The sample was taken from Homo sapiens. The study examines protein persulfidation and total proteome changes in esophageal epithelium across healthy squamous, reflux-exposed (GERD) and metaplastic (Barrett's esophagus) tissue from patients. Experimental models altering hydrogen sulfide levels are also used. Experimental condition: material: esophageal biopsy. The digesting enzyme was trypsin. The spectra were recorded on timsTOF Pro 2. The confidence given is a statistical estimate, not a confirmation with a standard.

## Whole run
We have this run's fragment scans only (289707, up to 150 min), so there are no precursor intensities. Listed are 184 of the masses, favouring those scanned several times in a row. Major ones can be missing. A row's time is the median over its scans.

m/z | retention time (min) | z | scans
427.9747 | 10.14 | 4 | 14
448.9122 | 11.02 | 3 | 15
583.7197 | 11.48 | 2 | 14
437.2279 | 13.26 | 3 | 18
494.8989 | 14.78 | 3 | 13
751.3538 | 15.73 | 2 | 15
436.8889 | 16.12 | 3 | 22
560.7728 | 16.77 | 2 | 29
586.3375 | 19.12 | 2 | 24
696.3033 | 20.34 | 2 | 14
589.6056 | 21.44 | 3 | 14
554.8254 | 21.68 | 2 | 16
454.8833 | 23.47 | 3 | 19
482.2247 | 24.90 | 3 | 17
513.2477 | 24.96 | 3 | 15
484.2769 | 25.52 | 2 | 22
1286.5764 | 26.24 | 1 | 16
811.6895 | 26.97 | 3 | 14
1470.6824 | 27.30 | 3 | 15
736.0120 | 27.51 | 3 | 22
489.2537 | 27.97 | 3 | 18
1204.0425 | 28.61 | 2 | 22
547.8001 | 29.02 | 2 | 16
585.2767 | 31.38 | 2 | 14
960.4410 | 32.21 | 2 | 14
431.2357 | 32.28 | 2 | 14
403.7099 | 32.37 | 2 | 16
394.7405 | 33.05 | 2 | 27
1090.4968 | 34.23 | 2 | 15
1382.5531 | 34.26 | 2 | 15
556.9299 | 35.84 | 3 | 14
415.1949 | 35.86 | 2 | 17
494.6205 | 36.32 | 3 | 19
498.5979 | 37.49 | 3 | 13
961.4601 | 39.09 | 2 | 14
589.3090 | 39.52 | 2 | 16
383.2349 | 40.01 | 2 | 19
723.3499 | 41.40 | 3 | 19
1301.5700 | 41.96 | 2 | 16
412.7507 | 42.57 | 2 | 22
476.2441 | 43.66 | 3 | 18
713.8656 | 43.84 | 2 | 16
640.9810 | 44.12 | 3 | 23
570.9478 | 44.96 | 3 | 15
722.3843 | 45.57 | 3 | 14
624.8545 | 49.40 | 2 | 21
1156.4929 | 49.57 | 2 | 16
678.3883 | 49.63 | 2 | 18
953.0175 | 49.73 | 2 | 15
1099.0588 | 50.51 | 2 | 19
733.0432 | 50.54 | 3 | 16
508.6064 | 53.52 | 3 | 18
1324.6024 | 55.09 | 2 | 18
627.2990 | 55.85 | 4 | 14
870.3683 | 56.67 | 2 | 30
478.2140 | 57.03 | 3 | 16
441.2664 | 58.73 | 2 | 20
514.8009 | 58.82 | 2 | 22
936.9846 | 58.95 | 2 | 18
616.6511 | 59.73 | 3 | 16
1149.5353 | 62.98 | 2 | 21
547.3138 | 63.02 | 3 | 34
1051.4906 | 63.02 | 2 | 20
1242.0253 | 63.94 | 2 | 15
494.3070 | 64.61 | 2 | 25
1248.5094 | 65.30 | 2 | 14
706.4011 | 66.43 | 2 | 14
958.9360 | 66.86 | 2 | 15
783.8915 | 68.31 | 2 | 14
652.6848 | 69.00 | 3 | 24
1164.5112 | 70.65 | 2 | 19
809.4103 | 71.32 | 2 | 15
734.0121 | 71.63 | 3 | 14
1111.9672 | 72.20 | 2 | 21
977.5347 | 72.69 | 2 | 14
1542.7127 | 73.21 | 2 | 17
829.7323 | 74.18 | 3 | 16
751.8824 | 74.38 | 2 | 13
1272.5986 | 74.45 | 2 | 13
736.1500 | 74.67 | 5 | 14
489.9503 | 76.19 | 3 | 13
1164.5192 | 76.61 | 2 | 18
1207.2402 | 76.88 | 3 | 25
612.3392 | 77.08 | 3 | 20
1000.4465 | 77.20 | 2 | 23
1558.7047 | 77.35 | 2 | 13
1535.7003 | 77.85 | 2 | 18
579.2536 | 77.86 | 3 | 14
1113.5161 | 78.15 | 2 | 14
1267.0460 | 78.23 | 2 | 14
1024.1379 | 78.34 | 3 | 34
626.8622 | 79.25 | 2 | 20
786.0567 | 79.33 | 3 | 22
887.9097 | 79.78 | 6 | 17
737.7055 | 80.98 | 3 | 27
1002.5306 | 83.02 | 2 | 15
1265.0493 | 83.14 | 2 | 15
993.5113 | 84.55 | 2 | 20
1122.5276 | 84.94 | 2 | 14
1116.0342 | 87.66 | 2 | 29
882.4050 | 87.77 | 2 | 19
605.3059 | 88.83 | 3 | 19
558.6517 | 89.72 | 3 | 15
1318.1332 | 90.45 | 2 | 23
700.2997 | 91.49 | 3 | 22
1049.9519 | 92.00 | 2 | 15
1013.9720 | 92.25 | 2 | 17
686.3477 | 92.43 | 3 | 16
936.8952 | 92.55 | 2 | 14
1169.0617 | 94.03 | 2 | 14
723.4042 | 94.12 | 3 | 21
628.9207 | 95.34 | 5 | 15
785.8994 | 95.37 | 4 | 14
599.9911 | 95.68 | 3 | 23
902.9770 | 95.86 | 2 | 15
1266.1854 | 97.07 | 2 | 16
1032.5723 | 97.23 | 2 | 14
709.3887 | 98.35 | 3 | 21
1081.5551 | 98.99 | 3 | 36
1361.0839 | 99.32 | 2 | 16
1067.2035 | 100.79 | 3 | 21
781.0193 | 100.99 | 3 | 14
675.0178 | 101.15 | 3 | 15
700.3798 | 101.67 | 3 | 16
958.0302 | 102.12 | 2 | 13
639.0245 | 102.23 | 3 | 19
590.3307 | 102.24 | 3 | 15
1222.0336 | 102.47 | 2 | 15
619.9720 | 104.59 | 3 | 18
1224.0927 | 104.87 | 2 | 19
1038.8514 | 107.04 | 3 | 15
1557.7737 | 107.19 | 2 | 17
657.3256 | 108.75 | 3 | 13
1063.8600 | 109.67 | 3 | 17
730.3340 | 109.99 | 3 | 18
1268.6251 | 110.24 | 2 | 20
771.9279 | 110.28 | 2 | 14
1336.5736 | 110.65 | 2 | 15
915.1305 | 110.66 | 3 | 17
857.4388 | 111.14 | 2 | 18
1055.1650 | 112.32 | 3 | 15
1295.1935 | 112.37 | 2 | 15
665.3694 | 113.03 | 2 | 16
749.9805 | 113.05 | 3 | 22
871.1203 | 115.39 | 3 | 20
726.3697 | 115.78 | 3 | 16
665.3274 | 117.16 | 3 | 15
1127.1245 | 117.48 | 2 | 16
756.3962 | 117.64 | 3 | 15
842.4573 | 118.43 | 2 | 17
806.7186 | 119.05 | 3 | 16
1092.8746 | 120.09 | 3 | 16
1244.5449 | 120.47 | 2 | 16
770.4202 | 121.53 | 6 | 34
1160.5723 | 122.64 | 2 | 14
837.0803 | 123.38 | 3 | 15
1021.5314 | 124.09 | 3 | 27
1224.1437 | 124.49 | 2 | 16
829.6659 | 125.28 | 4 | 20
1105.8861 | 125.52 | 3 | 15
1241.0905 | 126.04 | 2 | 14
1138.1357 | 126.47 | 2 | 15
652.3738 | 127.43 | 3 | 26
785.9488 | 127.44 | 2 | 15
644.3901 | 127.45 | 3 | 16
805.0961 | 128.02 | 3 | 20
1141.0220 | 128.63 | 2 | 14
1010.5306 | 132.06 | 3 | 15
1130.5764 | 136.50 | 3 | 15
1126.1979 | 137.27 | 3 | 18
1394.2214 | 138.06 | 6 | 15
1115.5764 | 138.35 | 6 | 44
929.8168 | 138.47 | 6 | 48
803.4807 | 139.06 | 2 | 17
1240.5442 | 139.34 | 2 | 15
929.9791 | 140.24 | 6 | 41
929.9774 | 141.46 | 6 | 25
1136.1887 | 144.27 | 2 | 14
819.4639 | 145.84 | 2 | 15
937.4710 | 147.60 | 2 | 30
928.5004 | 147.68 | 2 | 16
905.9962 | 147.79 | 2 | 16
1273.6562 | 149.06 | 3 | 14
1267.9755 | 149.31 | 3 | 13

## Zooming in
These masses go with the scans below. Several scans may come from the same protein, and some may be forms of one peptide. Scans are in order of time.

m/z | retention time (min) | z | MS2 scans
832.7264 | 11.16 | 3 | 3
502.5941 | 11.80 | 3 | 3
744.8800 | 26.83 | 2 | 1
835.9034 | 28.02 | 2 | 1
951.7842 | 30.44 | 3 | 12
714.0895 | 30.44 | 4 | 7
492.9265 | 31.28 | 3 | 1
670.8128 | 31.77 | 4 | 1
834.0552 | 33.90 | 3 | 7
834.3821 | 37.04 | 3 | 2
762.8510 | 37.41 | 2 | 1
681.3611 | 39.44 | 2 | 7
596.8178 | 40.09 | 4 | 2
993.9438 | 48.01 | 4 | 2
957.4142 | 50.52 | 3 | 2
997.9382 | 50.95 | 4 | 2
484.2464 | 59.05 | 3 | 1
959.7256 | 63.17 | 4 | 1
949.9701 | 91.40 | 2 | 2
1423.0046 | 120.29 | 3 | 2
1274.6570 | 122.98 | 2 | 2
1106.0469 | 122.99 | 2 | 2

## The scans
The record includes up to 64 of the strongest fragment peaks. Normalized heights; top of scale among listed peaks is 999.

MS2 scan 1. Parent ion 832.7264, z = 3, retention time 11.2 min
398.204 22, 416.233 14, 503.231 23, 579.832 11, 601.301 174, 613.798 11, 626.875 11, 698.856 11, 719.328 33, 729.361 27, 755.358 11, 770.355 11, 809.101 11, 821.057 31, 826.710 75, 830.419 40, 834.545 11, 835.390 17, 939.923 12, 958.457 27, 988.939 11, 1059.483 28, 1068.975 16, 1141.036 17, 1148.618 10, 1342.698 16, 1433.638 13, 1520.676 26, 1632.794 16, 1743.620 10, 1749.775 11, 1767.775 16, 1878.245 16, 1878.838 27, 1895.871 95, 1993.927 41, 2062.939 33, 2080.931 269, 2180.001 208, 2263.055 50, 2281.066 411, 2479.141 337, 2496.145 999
Best candidate: SQTVSHGGAR(me)EQGQTQTQPGSGQR, 0.25; or SQTVSHGGARE(me)QGQTQTQPGSGQR, 0.15; or none of these, 0.60
Peak annotations for the first candidate:
b4-H2O: 398.20
b5: 503.23
y6: 601.30
y12-H2O²⁺: 613.80
b14²⁺: 719.33
y7: 729.36
p-H2O³⁺: 826.71
b18-NH3²⁺: 939.92
y9: 958.46
y19-NH3²⁺: 988.94
y10: 1059.48
b21²⁺: 1068.98
y22²⁺: 1141.04
b15-H2O: 1520.68
b17-H2O: 1749.78
b18-NH3: 1878.84
b18: 1895.87
y19: 1993.93
y20-H2O: 2062.94
y20: 2080.93
y21: 2180.00
y22-H2O: 2263.06
y22: 2281.07
p: 2496.15

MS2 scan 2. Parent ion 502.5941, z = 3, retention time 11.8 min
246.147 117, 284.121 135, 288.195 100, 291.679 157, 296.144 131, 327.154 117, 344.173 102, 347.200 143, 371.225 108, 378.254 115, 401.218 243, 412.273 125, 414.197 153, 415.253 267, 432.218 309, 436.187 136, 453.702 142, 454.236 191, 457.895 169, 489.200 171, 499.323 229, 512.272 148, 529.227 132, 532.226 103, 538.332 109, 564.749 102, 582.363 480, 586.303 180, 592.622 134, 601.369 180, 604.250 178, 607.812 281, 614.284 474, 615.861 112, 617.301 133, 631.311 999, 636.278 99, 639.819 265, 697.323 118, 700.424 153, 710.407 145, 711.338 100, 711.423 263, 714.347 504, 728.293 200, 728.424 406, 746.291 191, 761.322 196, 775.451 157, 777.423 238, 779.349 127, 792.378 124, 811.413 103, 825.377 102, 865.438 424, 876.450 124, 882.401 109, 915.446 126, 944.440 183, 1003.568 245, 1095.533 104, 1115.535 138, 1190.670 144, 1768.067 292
Best candidate: KVVATTQM(ox)QAADAR, 0.90
Peak annotations:
b6-H2O²⁺: 291.68
int VVAT: 371.23
y4: 432.22
y8²⁺: 453.70
b5: 499.32
b6-H2O: 582.36
y6-NH3: 614.28
y6: 631.31
y12²⁺: 639.82
b7-H2O: 710.41
y7-CH4SO: 714.35
b7: 728.42
y7-NH3: 761.32
y11-CH4SO: 1115.54

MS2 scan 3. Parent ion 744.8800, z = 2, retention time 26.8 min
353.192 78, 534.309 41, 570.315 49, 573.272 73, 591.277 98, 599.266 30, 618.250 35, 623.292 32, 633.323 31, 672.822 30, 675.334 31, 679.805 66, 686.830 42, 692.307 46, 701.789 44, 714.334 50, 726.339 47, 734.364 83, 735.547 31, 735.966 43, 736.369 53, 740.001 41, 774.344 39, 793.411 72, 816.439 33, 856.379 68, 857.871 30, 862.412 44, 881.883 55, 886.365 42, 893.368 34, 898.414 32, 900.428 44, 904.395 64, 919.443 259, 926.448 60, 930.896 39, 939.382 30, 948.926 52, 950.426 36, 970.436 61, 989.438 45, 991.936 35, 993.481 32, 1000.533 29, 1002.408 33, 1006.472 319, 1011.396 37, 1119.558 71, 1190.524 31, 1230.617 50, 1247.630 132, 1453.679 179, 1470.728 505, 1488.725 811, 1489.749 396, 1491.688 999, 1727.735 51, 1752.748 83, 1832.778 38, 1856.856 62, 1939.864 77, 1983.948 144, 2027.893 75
Best candidate: QIQLSGQTEQTQK, 0.99
Peak annotations:
b5: 570.32
y5: 633.32
y6: 734.36
p-NH3²⁺: 736.37
y7: 862.41
y8: 919.44
y9-NH3: 989.44
y9: 1006.47
y10: 1119.56
y11-NH3: 1230.62
y11: 1247.63

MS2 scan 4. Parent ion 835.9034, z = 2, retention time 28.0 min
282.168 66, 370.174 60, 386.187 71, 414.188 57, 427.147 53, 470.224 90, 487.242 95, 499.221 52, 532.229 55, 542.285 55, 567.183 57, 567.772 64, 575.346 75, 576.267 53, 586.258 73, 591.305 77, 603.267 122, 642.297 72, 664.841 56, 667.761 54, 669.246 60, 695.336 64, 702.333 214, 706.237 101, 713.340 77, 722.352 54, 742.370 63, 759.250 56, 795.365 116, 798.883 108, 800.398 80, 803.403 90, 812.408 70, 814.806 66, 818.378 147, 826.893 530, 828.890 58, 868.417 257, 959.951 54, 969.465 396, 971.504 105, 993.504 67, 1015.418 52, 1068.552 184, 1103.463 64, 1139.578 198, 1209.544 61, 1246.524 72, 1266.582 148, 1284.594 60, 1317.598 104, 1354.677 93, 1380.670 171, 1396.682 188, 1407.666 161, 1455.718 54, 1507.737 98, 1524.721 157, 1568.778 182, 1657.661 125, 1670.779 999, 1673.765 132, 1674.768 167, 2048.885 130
Best candidate: SQTSQAVTGGHTQIQAG, 0.99
Peak annotations:
b5: 532.23
b6-NH3: 586.26
b6: 603.27
b13²⁺: 642.30
b7: 702.33
b8: 803.40
p-H2O²⁺: 826.89
y9: 868.42
y10: 969.47
y11: 1068.55
y12: 1139.58
b13-NH3: 1266.58
y14: 1354.68
b14: 1396.68
y15: 1455.72
b15-NH3: 1507.74
b15: 1524.72

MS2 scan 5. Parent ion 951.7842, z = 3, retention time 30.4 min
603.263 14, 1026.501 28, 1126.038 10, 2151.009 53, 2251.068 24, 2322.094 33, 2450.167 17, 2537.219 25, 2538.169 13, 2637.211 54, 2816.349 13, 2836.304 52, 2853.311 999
Against scan 4, this peptide measures about 1182.54 Da heavier. Recurring here: that scan's b6. Shifted by that mass: that scan's y11 to 2251.07 (y21 here), y12 to 2322.09 (y22 here), y14 to 2537.22 (y24 here).
Best candidate: SQTSQAVTGGHTQIQAGSHTETVEQDR, 0.60; or none of these, 0.40
Peak annotations:
b6: 603.26
y21²⁺: 1126.04
y21: 2251.07
y22: 2322.09
y23: 2450.17
y24: 2537.22

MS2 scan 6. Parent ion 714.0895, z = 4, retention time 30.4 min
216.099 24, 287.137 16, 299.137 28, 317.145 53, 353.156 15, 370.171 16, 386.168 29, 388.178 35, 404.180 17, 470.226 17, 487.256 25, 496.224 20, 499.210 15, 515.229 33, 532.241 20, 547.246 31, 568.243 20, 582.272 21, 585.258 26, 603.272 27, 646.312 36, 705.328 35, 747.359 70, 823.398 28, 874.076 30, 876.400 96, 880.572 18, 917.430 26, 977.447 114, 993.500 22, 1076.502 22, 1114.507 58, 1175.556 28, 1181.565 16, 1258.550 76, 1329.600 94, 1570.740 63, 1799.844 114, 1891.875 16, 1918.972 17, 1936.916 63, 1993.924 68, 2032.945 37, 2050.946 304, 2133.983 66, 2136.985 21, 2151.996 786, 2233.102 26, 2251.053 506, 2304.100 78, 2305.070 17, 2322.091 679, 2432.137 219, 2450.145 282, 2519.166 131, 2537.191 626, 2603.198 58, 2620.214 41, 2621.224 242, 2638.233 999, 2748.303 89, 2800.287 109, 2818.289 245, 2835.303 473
Relative to scan 4, this peptide measures about 1182.54 Da heavier. Shared peaks include scan 4's b5 and b6. Shifted by that mass: that scan's y9 to 2050.95 (y19 here), y10 to 2152.00 (y20 here), y11 to 2251.05 (y21 here), y12 to 2322.09 (y22 here), y14 to 2537.19 (y24 here).
Best candidate: SQTSQAVTGGHTQIQAGSHTETVEQDR, 0.99
Peak annotations:
b2: 216.10
b3-H2O: 299.14
b3: 317.15
int TGGH: 353.16
b4-H2O: 386.17
int TSQA: 388.18
b4: 404.18
b5: 532.24
y4: 547.25
b6-H2O: 585.26
b6: 603.27
y5: 646.31
y6: 747.36
y7: 876.40
b10: 917.43
y8: 977.45
y20²⁺: 1076.50
y9: 1114.51
y11: 1258.55
y12: 1329.60
y14: 1570.74
y16: 1799.84
y17: 1936.92
y18: 1993.92
y19-H2O: 2032.95
y19: 2050.95
y20-H2O: 2133.98
y20: 2152.00
y21: 2251.05
y22-H2O: 2304.10
y22-NH3: 2305.07
y22: 2322.09
y23-H2O: 2432.14
y23: 2450.15
y24-H2O: 2519.17
y24: 2537.19
y25-H2O: 2620.21
y25-NH3: 2621.22
y25: 2638.23
y26-H2O: 2748.30

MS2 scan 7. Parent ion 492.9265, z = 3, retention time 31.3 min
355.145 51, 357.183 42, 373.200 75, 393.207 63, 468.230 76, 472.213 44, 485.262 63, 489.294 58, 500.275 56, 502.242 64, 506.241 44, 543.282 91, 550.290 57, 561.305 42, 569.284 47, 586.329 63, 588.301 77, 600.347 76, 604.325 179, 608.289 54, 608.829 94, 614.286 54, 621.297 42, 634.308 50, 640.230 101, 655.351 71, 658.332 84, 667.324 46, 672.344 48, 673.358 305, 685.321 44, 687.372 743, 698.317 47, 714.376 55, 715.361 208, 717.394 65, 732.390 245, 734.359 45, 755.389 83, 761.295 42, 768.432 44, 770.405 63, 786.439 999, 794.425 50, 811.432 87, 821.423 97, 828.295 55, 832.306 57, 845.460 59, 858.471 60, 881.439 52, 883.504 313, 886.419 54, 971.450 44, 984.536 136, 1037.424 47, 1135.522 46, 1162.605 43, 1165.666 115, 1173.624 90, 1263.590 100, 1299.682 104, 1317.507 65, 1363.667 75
Best candidate: IM(ox)KNEIQDLQTK, 0.99
Peak annotations:
b6²⁺: 373.20
b4-H2O: 485.26
y4: 489.29
y5-H2O: 586.33
y5: 604.33
y10²⁺: 608.83
b5-H2O: 614.29
y6-H2O: 714.38
y6-NH3: 715.36
y6: 732.39
y7: 845.46
b8-NH3: 971.45
y11-CH4SO: 1299.68
y11: 1363.67

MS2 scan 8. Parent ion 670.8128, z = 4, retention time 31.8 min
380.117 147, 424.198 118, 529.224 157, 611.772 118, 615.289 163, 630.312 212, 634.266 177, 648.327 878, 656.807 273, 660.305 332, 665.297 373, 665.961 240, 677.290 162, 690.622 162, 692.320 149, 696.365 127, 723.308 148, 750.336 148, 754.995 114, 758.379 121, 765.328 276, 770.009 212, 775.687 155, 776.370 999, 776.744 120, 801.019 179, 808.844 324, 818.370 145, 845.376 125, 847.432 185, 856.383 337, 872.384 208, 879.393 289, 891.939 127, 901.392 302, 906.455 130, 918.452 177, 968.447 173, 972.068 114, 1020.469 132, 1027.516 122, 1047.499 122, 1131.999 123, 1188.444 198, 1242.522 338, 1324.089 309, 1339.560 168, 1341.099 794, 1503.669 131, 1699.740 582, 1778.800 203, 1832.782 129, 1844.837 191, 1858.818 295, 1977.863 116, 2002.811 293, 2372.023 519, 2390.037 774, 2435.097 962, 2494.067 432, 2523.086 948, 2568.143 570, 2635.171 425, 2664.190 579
Best candidate: LDQGNLHTSVSSAQGQDAAQSEEKR + an aluminium ion in place of three protons (+23.958 Da) (site open), 0.40; or none of these, 0.60
Peak annotations:
y9²⁺: 529.22
y5-H2O: 630.31
y5: 648.33
y12-NH3²⁺: 677.29
y6-H2O: 758.38
y6: 776.37
y7: 847.43
y24³⁺: 856.38
y17²⁺: 901.39
y8: 918.45
y19²⁺: 1020.47
b10-H2O: 1047.50
y11: 1242.52
y23-NH3: 2435.10

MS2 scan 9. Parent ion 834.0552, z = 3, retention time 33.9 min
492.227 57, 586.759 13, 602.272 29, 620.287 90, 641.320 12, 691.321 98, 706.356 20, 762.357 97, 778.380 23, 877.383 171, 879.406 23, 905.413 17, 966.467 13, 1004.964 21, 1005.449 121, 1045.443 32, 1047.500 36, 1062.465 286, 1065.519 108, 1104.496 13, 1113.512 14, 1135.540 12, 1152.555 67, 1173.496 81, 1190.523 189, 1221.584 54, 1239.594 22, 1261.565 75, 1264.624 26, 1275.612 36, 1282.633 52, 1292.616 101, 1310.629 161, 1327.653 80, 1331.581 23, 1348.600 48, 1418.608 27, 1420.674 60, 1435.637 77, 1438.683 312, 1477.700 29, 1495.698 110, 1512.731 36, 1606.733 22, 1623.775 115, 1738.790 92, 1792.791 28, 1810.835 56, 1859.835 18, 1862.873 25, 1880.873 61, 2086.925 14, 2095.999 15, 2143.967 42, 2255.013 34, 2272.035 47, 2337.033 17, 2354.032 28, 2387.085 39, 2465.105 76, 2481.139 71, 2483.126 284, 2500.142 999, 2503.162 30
Best candidate: LDQGNLHTSVSSAQGQDAAQSEEK, 0.99
Peak annotations:
y4: 492.23
y11-H2O²⁺: 586.76
y5-H2O: 602.27
y5: 620.29
b6: 641.32
y6: 691.32
y7: 762.36
b7: 778.38
y8: 877.38
b18²⁺: 905.41
b9: 966.47
b20²⁺: 1004.96
y9: 1005.45
y10-NH3: 1045.44
y10: 1062.47
b10: 1065.52
b22-NH3²⁺: 1104.50
b11-NH3: 1135.54
b11: 1152.56
y11-NH3: 1173.50
y11: 1190.52
b12-H2O: 1221.58
b12: 1239.59
y12: 1261.57
a13: 1282.63
b13-H2O: 1292.62
b13: 1310.63
y13-NH3: 1331.58
y13: 1348.60
y14-NH3: 1418.61
b14-H2O: 1420.67
y14: 1435.64
b14: 1438.68
b15-H2O: 1477.70
b15: 1495.70
b16-NH3: 1606.73
b16: 1623.78
b17: 1738.79
b18-NH3: 1792.79
y18: 1859.84
b19-H2O: 1862.87
b19: 1880.87
y20: 2086.93
y21: 2143.97
y22-NH3: 2255.01
y22: 2272.04
b23-NH3: 2337.03
b23: 2354.03
y23: 2387.09
p: 2500.14

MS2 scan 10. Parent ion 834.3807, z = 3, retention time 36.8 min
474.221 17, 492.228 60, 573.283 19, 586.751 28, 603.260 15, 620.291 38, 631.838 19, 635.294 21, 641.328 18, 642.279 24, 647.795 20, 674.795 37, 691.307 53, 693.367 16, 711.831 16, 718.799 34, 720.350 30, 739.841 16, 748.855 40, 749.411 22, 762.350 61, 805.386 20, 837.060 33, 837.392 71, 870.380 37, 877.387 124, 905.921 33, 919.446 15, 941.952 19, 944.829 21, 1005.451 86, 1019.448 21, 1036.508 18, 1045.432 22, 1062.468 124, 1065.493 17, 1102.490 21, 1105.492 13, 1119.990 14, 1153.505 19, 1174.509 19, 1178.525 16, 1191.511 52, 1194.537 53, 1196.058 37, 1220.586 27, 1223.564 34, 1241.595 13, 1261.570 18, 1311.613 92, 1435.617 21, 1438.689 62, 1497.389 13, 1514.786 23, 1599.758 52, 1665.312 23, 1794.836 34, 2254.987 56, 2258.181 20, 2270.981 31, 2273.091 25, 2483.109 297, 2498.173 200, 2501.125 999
Compared with scan 9, the neutral mass is about 0.98 Da heavier. Shared peaks include that scan's y4, y5, y7, y8, y9, y10, y12 and y14. Moved by the same mass, divided by the ion's charge: scan 9's b13 to 1311.61, b18²⁺ to 905.92.
Best candidate: LDQGN(deam)LHTSVSSAQGQDAAQSEEK, 0.70; or LDQ(deam)GNLHTSVSSAQGQDAAQSEEK, 0.15; or none of these, 0.15
Peak annotations for the first candidate:
y4-H2O: 474.22
y4: 492.23
y11-H2O²⁺: 586.75
y5-NH3: 603.26
y5: 620.29
b13-NH3²⁺: 647.80
y13²⁺: 674.80
b14-NH3²⁺: 711.83
b14²⁺: 720.35
b15-H2O²⁺: 739.84
b15²⁺: 748.86
y7: 762.35
b17²⁺: 870.38
y8: 877.39
b18²⁺: 905.92
y9: 1005.45
y10-NH3: 1045.43
y10: 1062.47
y23²⁺: 1194.54
b12-NH3: 1223.56
y12: 1261.57
b13: 1311.61
y14: 1435.62
y22-H2O: 2254.99
p: 2501.13

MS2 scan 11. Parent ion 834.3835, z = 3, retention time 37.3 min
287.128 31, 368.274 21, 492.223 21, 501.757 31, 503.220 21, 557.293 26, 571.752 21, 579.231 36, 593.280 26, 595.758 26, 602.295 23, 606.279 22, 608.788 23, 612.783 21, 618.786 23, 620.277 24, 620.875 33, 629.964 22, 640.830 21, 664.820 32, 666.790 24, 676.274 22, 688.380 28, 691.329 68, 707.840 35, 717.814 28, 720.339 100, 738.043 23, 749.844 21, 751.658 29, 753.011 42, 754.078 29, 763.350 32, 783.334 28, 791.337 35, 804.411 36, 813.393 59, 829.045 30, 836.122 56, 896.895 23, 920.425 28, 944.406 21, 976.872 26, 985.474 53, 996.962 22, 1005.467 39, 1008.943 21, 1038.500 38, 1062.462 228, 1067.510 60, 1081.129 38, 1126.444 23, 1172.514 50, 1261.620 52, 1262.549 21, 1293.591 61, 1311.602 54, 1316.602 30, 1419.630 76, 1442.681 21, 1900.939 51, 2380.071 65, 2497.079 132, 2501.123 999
Against scan 9, the neutral mass is about 0.98 Da heavier. Recurring here: that scan's y4, y5, y6 and y10. Moved by the same mass, divided by the ion's charge: scan 9's b13 to 1311.60, b20²⁺ to 1005.47.
Best candidate: LDQGN(deam)LHTSVSSAQGQDAAQSEEK, 0.70; or LDQ(deam)GNLHTSVSSAQGQDAAQSEEK, 0.15; or none of these, 0.15
Peak annotations for the first candidate:
y4: 492.22
y9²⁺: 503.22
y11²⁺: 595.76
y5: 620.28
y6: 691.33
b14²⁺: 720.34
b18-H2O²⁺: 896.90
b20-NH3²⁺: 996.96
b20²⁺: 1005.47
y10: 1062.46
y11-H2O: 1172.51
b13-H2O: 1293.59
b13: 1311.60
p: 2501.12

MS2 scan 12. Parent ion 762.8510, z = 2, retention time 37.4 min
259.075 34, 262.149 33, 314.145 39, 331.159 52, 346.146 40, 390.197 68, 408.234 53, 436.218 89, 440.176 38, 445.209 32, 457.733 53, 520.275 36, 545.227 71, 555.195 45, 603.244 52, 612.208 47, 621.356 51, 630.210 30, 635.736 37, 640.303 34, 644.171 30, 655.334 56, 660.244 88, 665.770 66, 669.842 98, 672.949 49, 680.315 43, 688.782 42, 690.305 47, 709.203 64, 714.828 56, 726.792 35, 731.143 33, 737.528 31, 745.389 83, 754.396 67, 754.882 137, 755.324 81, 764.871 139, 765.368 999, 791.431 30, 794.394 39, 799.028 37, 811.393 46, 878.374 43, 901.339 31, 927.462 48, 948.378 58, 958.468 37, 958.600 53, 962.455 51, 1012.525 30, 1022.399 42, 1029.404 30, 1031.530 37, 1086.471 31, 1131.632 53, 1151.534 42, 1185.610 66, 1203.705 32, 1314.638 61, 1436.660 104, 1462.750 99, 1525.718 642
Best candidate: not identified

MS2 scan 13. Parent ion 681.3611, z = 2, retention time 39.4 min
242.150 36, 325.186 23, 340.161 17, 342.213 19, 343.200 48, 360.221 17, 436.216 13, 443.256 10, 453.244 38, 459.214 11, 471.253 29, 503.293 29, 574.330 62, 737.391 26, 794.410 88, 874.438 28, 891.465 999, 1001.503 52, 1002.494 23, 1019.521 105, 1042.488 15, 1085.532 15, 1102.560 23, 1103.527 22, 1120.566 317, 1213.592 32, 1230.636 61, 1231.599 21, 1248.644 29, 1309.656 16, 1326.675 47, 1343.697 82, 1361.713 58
Best candidate: IQTQPGYANTLR, 0.99
Peak annotations:
b2: 242.15
b3-H2O: 325.19
b3: 343.20
a4: 443.26
b4-H2O: 453.24
b4: 471.25
y4: 503.29
y5: 574.33
y6: 737.39
y7: 794.41
y8-NH3: 874.44
y8: 891.47
y9-H2O: 1001.50
y9-NH3: 1002.49
y9: 1019.52
y10-H2O: 1102.56
y10-NH3: 1103.53
y10: 1120.57
y11-H2O: 1230.64
y11-NH3: 1231.60
y11: 1248.64
p: 1361.71

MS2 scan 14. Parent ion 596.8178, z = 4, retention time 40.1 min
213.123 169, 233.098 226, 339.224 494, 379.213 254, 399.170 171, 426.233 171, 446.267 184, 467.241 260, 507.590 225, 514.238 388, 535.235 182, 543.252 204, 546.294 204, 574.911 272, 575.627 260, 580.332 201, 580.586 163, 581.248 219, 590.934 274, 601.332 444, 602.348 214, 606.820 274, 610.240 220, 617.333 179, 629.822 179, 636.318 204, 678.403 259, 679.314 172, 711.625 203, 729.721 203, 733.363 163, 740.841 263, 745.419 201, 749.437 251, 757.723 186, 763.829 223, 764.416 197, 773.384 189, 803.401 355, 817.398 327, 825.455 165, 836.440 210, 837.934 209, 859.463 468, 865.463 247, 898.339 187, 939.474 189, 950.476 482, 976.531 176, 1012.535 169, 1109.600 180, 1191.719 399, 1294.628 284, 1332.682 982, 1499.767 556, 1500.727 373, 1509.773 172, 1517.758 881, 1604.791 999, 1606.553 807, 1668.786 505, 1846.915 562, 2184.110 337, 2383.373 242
Best candidate: ISPQIQLSGQTEQTQKAGEGKR, 0.90
Peak annotations:
b4: 426.23
y5: 546.29
y6: 617.33
y7: 745.42
y21³⁺: 757.72
b18-H2O²⁺: 939.47
y12: 1332.68
y14-NH3: 1500.73
y14: 1517.76
y15: 1604.79
y20: 2184.11

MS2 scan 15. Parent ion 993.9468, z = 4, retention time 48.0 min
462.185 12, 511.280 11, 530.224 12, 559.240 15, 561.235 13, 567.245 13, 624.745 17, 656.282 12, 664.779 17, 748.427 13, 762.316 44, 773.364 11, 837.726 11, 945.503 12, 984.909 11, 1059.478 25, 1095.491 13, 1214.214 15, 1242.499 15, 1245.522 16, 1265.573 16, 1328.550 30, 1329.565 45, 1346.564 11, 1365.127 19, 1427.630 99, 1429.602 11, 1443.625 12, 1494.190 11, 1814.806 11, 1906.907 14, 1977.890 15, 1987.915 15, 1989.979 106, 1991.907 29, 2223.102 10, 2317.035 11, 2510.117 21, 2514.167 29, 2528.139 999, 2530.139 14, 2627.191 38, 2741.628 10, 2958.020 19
Best candidate: no peptide assigned

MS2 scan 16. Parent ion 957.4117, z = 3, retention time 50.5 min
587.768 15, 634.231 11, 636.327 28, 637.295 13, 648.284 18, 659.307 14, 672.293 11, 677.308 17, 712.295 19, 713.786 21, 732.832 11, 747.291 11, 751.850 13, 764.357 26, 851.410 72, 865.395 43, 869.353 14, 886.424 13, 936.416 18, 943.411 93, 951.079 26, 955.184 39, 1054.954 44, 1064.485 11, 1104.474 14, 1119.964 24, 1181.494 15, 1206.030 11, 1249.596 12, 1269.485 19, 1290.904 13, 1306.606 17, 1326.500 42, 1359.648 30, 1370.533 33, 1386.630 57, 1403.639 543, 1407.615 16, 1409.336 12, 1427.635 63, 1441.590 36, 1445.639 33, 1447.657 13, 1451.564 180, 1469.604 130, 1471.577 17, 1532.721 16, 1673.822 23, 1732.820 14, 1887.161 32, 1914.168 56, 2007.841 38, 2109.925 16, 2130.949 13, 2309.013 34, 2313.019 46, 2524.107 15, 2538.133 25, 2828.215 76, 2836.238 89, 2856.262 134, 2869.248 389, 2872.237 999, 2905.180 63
Best candidate: WM(ox)QVSNPEAGETVPGGQAQTGASTESGR, carrying a sodium ion in place of a proton (+21.982 Da) at an undetermined site, 0.25; or W(ox)MQVSNPEAGETVPGGQAQTGASTESGR, carrying a sodium ion in place of a proton (+21.982 Da) at an undetermined site, 0.15; or none of these, 0.60
Peak annotations for the first candidate:
y12-H2O²⁺: 587.77
b5: 648.28
y16²⁺: 751.85
y8: 764.36
y9: 865.40
y19-H2O²⁺: 886.42
y11: 1064.49
y13: 1249.60
y14: 1306.61
y15-NH3: 1386.63
y15: 1403.64
y18: 1732.82

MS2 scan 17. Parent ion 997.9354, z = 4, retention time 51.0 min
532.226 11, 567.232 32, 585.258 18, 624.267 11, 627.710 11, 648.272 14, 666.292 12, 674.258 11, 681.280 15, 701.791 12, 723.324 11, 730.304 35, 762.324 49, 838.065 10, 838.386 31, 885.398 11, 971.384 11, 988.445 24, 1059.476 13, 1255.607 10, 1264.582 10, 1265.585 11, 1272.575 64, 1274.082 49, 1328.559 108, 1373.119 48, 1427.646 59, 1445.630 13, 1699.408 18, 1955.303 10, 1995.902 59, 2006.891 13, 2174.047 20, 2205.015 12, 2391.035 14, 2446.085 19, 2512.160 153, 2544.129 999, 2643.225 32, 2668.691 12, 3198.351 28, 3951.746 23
Best candidate: WM(ox)QVSNPEAGETVPGGQAQTGASTESGRQEW(diox)SSTHPR, 0.20; or W(ox)MQVSNPEAGETVPGGQAQTGASTESGRQEW(diox)SSTHPR, 0.10; or none of these, 0.70
Peak annotations for the first candidate:
b5: 648.27
b6: 762.32
y7-NH3: 885.40
b8-NH3: 971.38
b9: 1059.48
y24²⁺: 1272.58
b12-H2O: 1328.56
b13-H2O: 1427.65
b13: 1445.63
y20: 2205.02
y24: 2544.13
y25: 2643.23

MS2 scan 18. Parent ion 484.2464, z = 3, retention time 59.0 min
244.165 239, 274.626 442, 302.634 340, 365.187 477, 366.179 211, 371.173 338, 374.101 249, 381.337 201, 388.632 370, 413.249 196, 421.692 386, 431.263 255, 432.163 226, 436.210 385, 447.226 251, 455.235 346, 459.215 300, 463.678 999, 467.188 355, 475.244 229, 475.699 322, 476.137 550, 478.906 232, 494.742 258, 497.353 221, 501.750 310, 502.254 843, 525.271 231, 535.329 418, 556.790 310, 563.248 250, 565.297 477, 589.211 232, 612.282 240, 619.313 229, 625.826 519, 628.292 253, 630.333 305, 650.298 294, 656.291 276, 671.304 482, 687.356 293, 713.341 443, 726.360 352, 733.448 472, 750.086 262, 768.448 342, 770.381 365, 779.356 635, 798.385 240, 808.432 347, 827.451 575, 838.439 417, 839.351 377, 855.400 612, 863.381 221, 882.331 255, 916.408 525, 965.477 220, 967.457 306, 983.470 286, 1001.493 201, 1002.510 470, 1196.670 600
Best candidate: SSFKDVDHLFQK, 0.90
Peak annotations:
y11³⁺: 455.24
y4: 535.33
y9-NH3²⁺: 556.79
y9²⁺: 565.30
y10-NH3²⁺: 630.33
y6-NH3: 770.38
b7: 779.36
b8: 916.41
y8-H2O: 983.47
y8: 1001.49

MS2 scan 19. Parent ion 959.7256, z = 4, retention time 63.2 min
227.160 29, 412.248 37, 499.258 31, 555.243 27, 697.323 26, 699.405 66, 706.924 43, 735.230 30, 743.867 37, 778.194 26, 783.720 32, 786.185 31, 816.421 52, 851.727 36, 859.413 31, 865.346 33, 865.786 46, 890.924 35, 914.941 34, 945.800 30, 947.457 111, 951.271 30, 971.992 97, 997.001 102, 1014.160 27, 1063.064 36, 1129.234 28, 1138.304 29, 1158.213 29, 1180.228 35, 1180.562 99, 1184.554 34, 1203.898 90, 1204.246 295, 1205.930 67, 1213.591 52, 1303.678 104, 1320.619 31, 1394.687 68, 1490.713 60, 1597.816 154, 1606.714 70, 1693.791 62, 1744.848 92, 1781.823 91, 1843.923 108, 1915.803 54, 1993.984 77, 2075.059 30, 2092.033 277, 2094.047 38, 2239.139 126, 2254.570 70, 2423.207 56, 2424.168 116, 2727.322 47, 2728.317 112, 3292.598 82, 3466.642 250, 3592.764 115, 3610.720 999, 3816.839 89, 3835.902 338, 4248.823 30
Best candidate: LIAASSRPNQASSEGQFVVLSSSQSEESDLGEGGKKR, 0.90
Peak annotations:
b7: 699.41
y17²⁺: 890.92
y18²⁺: 947.46
b19²⁺: 971.99
y19²⁺: 997.00
y29³⁺: 1014.16
b21-H2O²⁺: 1063.06
y34³⁺: 1180.23
y34³⁺ 13C: 1180.56
y35³⁺: 1203.90
y25²⁺: 1320.62
b14-H2O: 1394.69
b16: 1597.82
y16: 1693.79
b17: 1744.85
b18: 1843.92
y20-NH3: 2075.06
y20: 2092.03
y21: 2239.14
y23: 2424.17
y26: 2727.32
y26 13C: 2728.32
y35-NH3: 3592.76
p: 3835.90

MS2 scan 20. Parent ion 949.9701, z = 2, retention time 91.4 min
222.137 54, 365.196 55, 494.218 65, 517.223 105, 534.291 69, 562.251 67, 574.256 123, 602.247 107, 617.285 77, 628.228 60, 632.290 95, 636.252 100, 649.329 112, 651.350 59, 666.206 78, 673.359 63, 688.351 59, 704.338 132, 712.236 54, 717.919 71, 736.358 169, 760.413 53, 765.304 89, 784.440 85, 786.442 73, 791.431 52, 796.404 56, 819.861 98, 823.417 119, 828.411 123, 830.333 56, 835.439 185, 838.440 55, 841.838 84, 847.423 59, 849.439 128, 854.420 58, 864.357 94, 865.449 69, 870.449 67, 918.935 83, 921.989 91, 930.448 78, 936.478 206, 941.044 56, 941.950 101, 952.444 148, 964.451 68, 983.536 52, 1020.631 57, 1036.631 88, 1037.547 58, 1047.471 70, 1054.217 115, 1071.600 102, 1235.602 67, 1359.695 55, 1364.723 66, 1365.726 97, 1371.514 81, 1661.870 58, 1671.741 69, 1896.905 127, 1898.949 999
Best candidate: DQGSFTEVVSISNLGM(ox)AK, 0.90
Peak annotations:
y6-NH3: 632.29
b6: 636.25
y6: 649.33
y7: 736.36
b7: 765.30
y16²⁺: 828.41
y8: 849.44
b8: 864.36
y9: 936.48
y13: 1364.72
y13 13C: 1365.73

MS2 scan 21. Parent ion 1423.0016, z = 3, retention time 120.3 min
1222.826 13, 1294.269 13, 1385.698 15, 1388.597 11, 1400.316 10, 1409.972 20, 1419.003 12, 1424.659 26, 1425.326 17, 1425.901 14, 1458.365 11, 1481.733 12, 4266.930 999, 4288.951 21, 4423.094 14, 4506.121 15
Best candidate: EM(ox)DSDIETM(ox)QQTIEDLEVASDPLYVPDPDPTKFPVNR, 0.60; or none of these, 0.40
Peak annotations: -

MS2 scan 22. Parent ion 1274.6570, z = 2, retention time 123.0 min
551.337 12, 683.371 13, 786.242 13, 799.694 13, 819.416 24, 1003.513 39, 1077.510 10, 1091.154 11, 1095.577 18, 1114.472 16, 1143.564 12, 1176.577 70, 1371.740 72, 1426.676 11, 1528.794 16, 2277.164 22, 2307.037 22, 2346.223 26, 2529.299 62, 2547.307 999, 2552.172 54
Best candidate: not identified

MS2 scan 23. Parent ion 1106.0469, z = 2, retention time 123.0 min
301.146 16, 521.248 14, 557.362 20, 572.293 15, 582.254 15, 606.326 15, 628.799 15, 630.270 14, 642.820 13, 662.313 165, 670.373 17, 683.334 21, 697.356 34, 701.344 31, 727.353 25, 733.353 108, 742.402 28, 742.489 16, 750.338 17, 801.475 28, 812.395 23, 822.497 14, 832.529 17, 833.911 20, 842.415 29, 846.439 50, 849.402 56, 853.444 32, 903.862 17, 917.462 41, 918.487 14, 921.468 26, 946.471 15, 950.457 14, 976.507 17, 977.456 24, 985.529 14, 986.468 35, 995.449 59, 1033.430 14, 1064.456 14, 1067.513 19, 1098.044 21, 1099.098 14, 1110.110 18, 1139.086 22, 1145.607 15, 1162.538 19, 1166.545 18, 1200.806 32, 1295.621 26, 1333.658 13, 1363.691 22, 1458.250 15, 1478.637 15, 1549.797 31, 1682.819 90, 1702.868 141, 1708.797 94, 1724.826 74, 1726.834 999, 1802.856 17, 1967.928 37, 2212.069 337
Best candidate: LAASASAEFFADIALAPM(ox)EAAK, 0.75; or LAASASAEFFADIALAP(ox)MEAAK, 0.15
Peak annotations for the first candidate:
b7: 572.29
y6: 662.31
b8-H2O: 683.33
b8: 701.34
y7: 733.35
y8: 846.44
y9: 917.46
b10-H2O: 977.46
y11: 1145.61
y13: 1363.69
b16: 1549.80

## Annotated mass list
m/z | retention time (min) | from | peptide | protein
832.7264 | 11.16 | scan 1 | SQTVSHGGAR(me)EQGQTQTQPGSGQR (only a guess) | CRNN, if the peptide is right
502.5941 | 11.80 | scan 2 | KVVATTQM(ox)QAADAR | ANPEP
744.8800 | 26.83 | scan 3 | QIQLSGQTEQTQK | CRNN
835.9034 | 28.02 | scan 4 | SQTSQAVTGGHTQIQAG | CRNN
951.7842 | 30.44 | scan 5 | SQTSQAVTGGHTQIQAGSHTETVEQDR (uncertain) | CRNN, if the peptide is right
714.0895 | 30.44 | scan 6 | SQTSQAVTGGHTQIQAGSHTETVEQDR | CRNN
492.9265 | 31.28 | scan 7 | IM(ox)KNEIQDLQTK | GBP1
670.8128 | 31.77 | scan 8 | LDQGNLHTSVSSAQGQDAAQSEEKR + an aluminium ion in place of three protons (+23.958 Da) (site open) (only a guess) | CRNN, if the peptide is right
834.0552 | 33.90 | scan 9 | LDQGNLHTSVSSAQGQDAAQSEEK | CRNN
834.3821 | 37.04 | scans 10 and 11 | LDQGN(deam)LHTSVSSAQGQDAAQSEEK (site uncertain) | CRNN
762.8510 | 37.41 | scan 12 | not assigned | -
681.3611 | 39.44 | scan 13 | IQTQPGYANTLR | SLC25A3
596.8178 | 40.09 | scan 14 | ISPQIQLSGQTEQTQKAGEGKR | CRNN
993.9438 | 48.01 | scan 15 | not assigned | -
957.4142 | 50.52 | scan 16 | WM(ox)QVSNPEAGETVPGGQAQTGASTESGR with a sodium ion in place of a proton (+21.982 Da) (unlocalised) (only a guess) | CRNN, if the peptide is right
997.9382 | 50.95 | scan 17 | WM(ox)QVSNPEAGETVPGGQAQTGASTESGRQEW(diox)SSTHPR (only a guess) | CRNN, if the peptide is right
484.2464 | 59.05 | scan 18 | SSFKDVDHLFQK | GBP1
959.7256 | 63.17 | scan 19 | LIAASSRPNQASSEGQFVVLSSSQSEESDLGEGGKKR | APPL1
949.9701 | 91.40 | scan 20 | DQGSFTEVVSISNLGM(ox)AK | IGF2R
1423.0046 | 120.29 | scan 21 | EM(ox)DSDIETM(ox)QQTIEDLEVASDPLYVPDPDPTKFPVNR (uncertain) | APPL1, if the peptide is right
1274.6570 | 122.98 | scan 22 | not assigned | -
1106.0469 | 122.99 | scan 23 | LAASASAEFFADIALAPM(ox)EAAK (site uncertain) | SLC25A3

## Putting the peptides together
- Scans 3, 4, 6, 9, 10, 11 and 14: 5 peptides of Cornulin (CRNN, Q9UBG3). These scans cover residues 179-200, 336-362 and 455-478 of its 495 residues. Scans 1, 5, 8, 16 and 17 may belong here too.
- Scans 7 and 18: 2 peptides of Guanylate-binding protein 1 (GBP1, P32455). These scans cover residues 371-382 and 571-582 of its 592 residues.
- Scans 13 and 23: 2 peptides of Solute carrier family 25 member 3 (SLC25A3, Q00325). These scans cover residues 166-187 and 190-201 of its 362 residues.